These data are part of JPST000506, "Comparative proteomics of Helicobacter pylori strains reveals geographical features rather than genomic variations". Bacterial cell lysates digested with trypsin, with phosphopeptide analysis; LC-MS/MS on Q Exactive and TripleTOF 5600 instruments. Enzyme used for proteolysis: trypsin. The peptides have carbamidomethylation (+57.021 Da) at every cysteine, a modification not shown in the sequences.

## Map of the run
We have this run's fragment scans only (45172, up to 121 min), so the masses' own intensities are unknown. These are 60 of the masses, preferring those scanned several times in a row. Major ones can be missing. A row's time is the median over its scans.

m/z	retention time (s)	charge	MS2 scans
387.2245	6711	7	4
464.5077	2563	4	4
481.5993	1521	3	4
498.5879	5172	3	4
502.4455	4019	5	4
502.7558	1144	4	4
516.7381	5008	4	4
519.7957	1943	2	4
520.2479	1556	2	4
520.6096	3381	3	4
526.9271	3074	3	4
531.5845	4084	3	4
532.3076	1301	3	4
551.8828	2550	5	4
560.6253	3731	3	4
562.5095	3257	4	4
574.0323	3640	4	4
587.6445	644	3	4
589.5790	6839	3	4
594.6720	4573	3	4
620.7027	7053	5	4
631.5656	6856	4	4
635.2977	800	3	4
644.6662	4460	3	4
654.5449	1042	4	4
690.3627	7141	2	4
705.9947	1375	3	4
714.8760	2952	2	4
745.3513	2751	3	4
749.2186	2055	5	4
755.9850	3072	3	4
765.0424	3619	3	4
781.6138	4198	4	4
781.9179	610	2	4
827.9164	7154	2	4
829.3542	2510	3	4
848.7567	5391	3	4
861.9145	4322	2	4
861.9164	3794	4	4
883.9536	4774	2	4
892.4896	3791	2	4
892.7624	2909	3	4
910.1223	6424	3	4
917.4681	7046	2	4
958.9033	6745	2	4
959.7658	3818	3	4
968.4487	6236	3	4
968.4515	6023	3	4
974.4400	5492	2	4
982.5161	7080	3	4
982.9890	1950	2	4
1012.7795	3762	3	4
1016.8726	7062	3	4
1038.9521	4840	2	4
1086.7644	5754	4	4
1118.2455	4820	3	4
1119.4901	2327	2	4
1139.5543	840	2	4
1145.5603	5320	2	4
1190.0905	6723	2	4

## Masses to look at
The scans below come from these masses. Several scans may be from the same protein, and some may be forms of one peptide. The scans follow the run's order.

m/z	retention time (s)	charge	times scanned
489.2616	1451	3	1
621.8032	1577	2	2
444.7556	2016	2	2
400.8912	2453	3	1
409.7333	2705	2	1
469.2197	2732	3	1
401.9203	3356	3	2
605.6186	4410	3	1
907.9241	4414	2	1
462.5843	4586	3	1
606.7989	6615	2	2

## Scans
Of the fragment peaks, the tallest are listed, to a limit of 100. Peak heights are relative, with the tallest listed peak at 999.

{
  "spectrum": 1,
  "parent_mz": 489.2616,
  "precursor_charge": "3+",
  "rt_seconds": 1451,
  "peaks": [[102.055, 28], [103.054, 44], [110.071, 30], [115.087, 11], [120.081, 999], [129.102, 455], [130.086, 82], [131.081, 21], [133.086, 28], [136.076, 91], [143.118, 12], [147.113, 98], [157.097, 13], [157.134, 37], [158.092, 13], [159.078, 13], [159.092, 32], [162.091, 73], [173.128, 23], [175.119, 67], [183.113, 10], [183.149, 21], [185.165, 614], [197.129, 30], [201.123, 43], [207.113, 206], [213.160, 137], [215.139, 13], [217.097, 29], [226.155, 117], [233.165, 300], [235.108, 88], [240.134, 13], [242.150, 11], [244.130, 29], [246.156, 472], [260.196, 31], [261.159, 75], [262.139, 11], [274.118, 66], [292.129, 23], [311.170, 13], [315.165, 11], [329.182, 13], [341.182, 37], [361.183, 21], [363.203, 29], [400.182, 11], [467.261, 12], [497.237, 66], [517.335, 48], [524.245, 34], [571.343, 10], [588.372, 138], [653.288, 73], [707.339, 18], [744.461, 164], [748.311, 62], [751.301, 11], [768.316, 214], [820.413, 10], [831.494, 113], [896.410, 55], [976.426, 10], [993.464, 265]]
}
Possible peptides: {"VIFIPKDEYDAR": 0.99}
Marked peaks:
120.081: F immonium
185.165: a2
246.156: y2
233.165: int(IF-CO)
993.464: y8
768.316: y6
213.160: b2
226.155: int(PK)
136.076: Y immonium
261.159: int(IF)
653.288: y5
175.119: y1
497.237: y8 2+
748.311: int(PKDEYD)
896.410: y7
341.182: int(PKD)
524.245: y4
244.130: int(KD)
102.055: E immonium
361.183: y3
158.092: y1-NH3

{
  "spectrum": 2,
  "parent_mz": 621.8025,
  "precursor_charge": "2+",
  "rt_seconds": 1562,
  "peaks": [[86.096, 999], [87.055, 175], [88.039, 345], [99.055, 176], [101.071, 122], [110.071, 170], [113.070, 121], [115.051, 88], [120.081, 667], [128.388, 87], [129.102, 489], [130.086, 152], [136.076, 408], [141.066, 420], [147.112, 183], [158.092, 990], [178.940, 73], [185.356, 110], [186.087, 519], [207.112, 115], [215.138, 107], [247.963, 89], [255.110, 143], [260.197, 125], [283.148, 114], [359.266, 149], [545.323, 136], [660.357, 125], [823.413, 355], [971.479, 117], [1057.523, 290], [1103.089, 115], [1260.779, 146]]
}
Possible peptides: {"NASFYDGEVLK": 0.99}
Marked peaks:
86.096: L/I immonium
158.092: a2
120.081: F immonium
186.087: b2
129.102: y1-H2O
136.076: Y immonium
823.413: y7
88.039: D immonium
1057.523: y9
147.112: y1
87.055: a1
130.086: y1-NH3
359.266: y3
255.110: b3-H2O
545.323: y5
660.357: y6
260.197: y2

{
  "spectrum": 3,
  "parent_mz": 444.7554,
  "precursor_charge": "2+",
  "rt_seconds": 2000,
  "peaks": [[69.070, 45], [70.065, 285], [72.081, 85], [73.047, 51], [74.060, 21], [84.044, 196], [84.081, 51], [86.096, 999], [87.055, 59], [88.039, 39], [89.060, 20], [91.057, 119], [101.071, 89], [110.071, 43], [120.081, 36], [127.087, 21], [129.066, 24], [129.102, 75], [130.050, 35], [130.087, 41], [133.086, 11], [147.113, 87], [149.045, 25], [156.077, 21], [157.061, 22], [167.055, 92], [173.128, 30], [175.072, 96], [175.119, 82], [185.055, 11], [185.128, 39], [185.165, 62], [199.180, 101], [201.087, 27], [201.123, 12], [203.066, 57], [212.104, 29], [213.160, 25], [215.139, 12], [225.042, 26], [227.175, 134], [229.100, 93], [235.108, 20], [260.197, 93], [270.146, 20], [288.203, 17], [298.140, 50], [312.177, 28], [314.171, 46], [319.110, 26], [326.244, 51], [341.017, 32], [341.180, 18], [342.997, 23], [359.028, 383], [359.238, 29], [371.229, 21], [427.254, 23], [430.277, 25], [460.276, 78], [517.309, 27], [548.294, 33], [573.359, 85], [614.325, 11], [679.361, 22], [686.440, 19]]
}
Possible peptides: {"DSLIAEIK": 0.85, "none of these": 0.15}
Marked peaks:
86.096: L/I immonium
84.044: E-H2O immonium
175.072: a2
260.197: y2
147.113: y1
573.359: y5
460.276: y4
129.102: y1-H2O
203.066: b2
84.081: K-NH3 immonium
298.140: b3-H2O
314.171: int(IAE)
130.087: y1-NH3
88.039: a1
427.254: int(LIAE)
371.229: y3-H2O
686.440: y6
185.055: b2-H2O

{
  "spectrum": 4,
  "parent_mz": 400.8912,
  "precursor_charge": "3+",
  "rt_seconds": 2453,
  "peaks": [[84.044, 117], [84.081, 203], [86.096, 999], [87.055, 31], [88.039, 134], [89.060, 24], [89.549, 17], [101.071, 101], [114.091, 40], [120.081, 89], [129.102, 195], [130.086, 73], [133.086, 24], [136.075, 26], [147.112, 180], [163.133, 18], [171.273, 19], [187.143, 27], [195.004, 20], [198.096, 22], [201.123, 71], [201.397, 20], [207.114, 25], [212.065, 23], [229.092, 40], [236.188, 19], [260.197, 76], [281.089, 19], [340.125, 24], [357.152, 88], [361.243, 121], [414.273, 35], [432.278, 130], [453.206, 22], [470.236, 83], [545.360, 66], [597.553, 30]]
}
Possible peptides: {"NNQLADIATLK": 0.99}
Marked peaks:
86.096: L/I immonium
84.081: K-NH3 immonium
129.102: y1-H2O
147.112: y1
88.039: D immonium
432.278: y4
361.243: y3
84.044: Q-NH3 immonium
101.071: Q immonium
357.152: b3
470.236: b4
260.197: y2
130.086: y1-NH3
545.360: y5
229.092: b2
414.273: y4-H2O
87.055: a1
340.125: b3-NH3
212.065: b2-NH3
453.206: b4-NH3

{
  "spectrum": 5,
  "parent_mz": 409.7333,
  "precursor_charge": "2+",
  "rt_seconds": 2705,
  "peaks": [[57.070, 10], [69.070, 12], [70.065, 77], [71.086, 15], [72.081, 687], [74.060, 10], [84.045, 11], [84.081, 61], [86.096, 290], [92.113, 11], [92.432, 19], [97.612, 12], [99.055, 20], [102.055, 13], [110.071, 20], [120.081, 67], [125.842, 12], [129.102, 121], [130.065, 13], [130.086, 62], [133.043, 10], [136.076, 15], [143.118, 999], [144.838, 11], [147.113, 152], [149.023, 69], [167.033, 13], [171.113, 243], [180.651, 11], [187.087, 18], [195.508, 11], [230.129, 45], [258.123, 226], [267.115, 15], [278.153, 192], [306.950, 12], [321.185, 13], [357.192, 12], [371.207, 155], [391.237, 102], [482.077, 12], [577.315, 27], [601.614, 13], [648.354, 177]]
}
Possible peptides: {"AVAWLMK": 0.98}
Marked peaks:
143.118: a2
72.081: V immonium
86.096: L/I immonium
171.113: b2
258.123: int(AW)
278.153: y2
648.354: y5
371.207: int(AWL)
147.113: y1
129.102: y1-H2O
391.237: y3
130.086: y1-NH3
84.081: K-NH3 immonium
230.129: int(AW-CO)
577.315: y4
357.192: int(VAW)

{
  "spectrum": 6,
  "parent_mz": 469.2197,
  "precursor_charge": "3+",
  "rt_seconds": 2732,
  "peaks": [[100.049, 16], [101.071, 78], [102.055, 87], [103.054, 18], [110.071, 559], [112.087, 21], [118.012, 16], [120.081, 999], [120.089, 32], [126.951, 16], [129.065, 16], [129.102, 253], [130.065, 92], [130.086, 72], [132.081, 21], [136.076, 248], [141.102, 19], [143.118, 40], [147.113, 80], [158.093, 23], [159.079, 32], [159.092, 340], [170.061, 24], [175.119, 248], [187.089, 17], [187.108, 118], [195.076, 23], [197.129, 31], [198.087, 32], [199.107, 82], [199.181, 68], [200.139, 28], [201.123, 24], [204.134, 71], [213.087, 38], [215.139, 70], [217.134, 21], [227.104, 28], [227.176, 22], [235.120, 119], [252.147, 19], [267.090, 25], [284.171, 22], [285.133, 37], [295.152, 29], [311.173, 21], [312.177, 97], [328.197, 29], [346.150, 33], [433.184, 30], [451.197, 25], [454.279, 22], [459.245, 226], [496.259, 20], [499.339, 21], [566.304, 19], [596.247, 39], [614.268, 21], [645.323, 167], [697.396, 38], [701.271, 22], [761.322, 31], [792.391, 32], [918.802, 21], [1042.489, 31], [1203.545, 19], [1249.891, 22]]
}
Possible peptides: {"HPESYFWFHR": 0.99}
Marked peaks:
120.081: F immonium
110.071: H immonium
159.092: W immonium
175.119: y1
136.076: Y immonium
459.245: y3
645.323: y4
235.120: b2
312.177: y2
102.055: E immonium
199.107: int(PE-CO)
596.247: b5-H2O
285.133: int(FH)
346.150: b3-H2O
792.391: y5
1042.489: y7
761.322: b6
433.184: b4-H2O
295.152: y2-NH3
227.104: int(PE)
451.197: b4
158.093: y1-NH3
112.087: R-NH3 immonium

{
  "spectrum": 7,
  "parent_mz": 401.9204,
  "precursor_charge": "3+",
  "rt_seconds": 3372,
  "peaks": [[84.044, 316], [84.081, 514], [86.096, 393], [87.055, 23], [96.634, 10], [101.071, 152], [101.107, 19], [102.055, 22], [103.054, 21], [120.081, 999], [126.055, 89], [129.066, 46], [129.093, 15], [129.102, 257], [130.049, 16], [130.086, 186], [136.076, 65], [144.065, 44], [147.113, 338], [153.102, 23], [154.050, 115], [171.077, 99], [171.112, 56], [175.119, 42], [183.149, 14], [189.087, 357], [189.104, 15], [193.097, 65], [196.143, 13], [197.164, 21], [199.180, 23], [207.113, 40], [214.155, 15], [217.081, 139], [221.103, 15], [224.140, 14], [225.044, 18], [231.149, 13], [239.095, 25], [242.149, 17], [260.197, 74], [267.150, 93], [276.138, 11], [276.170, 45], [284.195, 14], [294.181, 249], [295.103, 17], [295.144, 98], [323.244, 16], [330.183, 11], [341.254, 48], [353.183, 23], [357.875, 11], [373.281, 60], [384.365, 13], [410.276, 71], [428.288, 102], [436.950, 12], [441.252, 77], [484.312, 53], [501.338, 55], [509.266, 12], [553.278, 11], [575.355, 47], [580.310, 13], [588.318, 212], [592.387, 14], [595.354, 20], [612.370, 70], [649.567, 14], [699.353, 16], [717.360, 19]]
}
Possible peptides: {"KVISFQQLIK": 0.99}
Marked peaks:
120.081: F immonium
84.081: K-NH3 immonium
86.096: L/I immonium
147.113: y1
84.044: Q-NH3 immonium
129.102: y1-H2O
130.086: y1-NH3
101.071: Q immonium
428.288: b4
260.197: y2
410.276: b4-H2O
612.370: y5-NH3
373.281: y3
501.338: y4
484.312: y4-NH3
341.254: b3
575.355: b5
101.107: a1
242.149: int(QL)
323.244: b3-H2O
214.155: int(QL-CO)

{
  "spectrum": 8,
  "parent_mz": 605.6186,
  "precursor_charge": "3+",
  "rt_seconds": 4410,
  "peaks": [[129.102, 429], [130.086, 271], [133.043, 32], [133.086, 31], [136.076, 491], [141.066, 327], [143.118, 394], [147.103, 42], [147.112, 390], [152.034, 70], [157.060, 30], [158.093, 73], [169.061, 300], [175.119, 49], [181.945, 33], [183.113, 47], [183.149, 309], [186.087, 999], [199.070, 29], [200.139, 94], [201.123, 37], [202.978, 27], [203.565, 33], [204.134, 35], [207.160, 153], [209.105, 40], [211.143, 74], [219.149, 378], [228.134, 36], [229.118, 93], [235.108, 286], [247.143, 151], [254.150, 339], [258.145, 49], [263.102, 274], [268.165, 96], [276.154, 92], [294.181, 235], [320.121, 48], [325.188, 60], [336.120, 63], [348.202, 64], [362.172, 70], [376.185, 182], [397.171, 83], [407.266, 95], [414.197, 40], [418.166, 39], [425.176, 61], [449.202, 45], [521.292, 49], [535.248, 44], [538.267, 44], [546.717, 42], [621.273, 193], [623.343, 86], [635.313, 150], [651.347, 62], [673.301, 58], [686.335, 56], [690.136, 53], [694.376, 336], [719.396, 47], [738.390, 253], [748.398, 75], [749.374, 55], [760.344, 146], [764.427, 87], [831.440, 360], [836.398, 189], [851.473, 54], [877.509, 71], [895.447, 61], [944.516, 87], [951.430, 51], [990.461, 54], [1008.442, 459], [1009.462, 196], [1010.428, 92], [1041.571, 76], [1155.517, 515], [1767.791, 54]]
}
Possible peptides: {"ANLDFVFGDSKSEEEK": 0.99}
Marked peaks:
186.087: b2
1155.517: y10
1008.442: y9
129.102: y1-H2O
147.112: y1
169.061: b2-NH3
130.086: y1-NH3
621.273: y5
836.398: y7
376.185: int(LDF)
276.154: y2
397.171: b4-NH3
158.093: a2
362.172: int(DFV)
749.374: y6
951.430: y8
258.145: y2-H2O
320.121: int(FGD)
414.197: b4

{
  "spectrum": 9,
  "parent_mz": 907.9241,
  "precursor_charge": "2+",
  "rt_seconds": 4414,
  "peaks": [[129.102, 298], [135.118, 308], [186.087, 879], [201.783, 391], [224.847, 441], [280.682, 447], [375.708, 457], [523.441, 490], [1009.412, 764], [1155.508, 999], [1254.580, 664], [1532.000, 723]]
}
Possible peptides: {"ANLDFVFGDSKSEEEK": 0.60, "none of these": 0.40}
Marked peaks:
1155.508: y10
186.087: b2
1254.580: y11
129.102: y1-H2O

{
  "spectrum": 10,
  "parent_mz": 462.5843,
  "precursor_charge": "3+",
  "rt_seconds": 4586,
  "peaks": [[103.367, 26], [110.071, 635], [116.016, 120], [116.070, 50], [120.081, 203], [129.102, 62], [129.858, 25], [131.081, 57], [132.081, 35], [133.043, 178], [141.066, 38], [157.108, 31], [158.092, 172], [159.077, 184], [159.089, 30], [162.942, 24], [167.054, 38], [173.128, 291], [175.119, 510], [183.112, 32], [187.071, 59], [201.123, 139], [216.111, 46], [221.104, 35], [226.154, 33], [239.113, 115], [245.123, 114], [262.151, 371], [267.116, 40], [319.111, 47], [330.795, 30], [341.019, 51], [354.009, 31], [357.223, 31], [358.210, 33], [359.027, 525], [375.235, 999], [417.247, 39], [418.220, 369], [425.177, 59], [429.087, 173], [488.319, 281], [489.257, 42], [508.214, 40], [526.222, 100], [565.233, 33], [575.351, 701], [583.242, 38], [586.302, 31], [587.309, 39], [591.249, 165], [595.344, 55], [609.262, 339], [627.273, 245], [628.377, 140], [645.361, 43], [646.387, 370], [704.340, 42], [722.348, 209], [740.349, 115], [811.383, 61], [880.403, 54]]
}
Possible peptides: {"DATHTTIASILSR": 0.99}
Marked peaks:
375.235: y3
575.351: y5
110.071: H immonium
175.119: y1
262.151: y2
646.387: y6
609.262: b6-H2O
173.128: int(SI-CO)
488.319: y4
627.273: b6
722.348: b7-H2O
159.077: a2
158.092: y1-NH3
628.377: y6-H2O
201.123: int(SI)
239.113: int(TH)
245.123: y2-NH3
526.222: b5
425.177: b4
187.071: b2
508.214: b5-H2O
221.104: int(TH-H2O)
358.210: y3-NH3
183.112: int(SI-H2O)
157.108: y1-H2O
357.223: y3-H2O

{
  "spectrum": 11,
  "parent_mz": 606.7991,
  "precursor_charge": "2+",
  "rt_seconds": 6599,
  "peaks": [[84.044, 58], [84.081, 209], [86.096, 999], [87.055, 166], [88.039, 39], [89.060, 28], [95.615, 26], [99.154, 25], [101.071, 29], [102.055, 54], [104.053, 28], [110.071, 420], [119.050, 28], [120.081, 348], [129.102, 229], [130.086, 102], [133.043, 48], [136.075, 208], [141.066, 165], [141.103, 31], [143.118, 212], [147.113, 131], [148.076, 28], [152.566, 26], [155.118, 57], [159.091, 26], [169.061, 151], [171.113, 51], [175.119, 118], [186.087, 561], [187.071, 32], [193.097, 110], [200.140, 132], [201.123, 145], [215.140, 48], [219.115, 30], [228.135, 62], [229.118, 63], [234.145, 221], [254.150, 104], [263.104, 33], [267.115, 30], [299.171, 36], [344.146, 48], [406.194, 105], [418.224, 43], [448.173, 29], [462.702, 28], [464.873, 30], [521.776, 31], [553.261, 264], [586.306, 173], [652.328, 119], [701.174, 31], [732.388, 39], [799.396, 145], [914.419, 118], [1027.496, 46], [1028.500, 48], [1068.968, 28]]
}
Compared with scan 8, this peptide measures about 602.25 Da lighter. Shared peaks include that scan's b2 and y1. Moved by the same mass: scan 8's y7 to 234.145 (y2 here), y9 to 406.194 (y4 here), y10 to 553.261 (y5 here).
Possible peptides: {"ANLDFVFGDSK": 0.99}
Marked peaks:
86.096: L/I immonium
186.087: b2
120.081: F immonium
553.261: y5
129.102: y1-H2O
234.145: y2
84.081: K-NH3 immonium
87.055: N immonium
169.061: b2-NH3
799.396: y7
201.123: int(LD-CO)
200.140: int(NL-CO)
147.113: y1
652.328: y6
914.419: y8
406.194: y4
130.086: y1-NH3
229.118: int(LD)
228.135: int(NL)
1028.500: y9 M+1
1027.496: y9
88.039: D immonium
299.171: b3
263.104: int(DF)

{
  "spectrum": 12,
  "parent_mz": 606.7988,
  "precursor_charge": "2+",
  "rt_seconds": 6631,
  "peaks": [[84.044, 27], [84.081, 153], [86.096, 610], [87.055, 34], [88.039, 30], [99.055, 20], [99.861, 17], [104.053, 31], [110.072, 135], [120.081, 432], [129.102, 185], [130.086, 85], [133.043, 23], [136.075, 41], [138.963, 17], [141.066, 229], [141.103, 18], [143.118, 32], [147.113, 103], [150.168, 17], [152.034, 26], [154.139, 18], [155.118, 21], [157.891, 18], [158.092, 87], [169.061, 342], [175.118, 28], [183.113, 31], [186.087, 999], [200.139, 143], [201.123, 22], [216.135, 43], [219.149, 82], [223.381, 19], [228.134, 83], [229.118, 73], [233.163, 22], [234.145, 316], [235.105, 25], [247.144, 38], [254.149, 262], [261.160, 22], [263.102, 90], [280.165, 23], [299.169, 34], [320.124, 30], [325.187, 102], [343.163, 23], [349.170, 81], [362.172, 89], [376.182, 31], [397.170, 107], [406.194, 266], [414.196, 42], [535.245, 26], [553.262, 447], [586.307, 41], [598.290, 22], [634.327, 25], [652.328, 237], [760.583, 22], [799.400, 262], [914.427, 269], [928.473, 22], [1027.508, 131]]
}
The same precursor as scan 11. Recurring here: that scan's y1, y2, y4, y5, y6, y7, y8 and y9.
Possible peptides: {"ANLDFVFGDSK": 0.99}
Marked peaks:
186.087: b2
86.096: L/I immonium
553.262: y5
120.081: F immonium
169.061: b2-NH3
234.145: y2
914.427: y8
406.194: y4
799.400: y7
652.328: y6
129.102: y1-H2O
84.081: K-NH3 immonium
200.139: int(NL-CO)
1027.508: y9
397.170: b4-NH3
147.113: y1
263.102: int(DF)
362.172: int(DFV)
158.092: a2
130.086: y1-NH3
228.134: int(NL)
219.149: int(FV-CO)
349.170: y3
229.118: int(LD)
216.135: y2-H2O
414.196: b4
247.144: int(FV)
299.169: b3
87.055: N immonium
320.124: int(FGD)
88.039: D immonium
535.245: y5-H2O
634.327: y6-H2O
343.163: int(NLD)
201.123: int(LD-CO)
598.290: prec-NH3 2+

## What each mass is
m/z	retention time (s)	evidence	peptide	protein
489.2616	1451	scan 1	VIFIPKDEYDAR	Lipid A biosynthesis lauroyl acyltransferase (A0ABD7CBL6)
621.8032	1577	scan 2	NASFYDGEVLK	a variant or close relative of Dihydroorotase family protein (A0ABD6HIU4)
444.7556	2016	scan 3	DSLIAEIK	a variant or close relative of Dihydroorotase family protein (A0ABD6HIU4)
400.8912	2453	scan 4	NNQLADIATLK	Dihydroorotase family protein (A0ABD6HIU4)
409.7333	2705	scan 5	AVAWLMK	Lipid A biosynthesis lauroyl acyltransferase (A0ABD7CBL6)
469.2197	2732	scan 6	HPESYFWFHR	Lipid A biosynthesis lauroyl acyltransferase (A0ABD7CBL6)
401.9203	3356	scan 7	KVISFQQLIK	Dihydroorotase family protein (A0ABD6HIU4)
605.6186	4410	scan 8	ANLDFVFGDSKSEEEK	Lipid A biosynthesis lauroyl acyltransferase (A0ABD7CBL6)
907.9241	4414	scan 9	ANLDFVFGDSKSEEEK (uncertain)	Lipid A biosynthesis lauroyl acyltransferase (A0ABD7CBL6), if the peptide is right
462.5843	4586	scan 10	DATHTTIASILSR	Lipid A biosynthesis lauroyl acyltransferase (A0ABD7CBL6)
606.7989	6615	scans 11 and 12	ANLDFVFGDSK	Lipid A biosynthesis lauroyl acyltransferase (A0ABD7CBL6)

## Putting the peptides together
- Scans 1, 5, 6, 8, 10, 11 and 12: 6 peptides of Lipid A biosynthesis lauroyl acyltransferase (HGK51_01440, A0ABD7CBL6). These scans cover residues 57-63, 75-90, 111-122, 237-249 and 307-316 of its 328 residues. Scan 9 may belong here too.
- Scans 2, 3, 4 and 7: 4 peptides of Dihydroorotase family protein (F7209_04650, A0ABD6HIU4) or of its close relatives.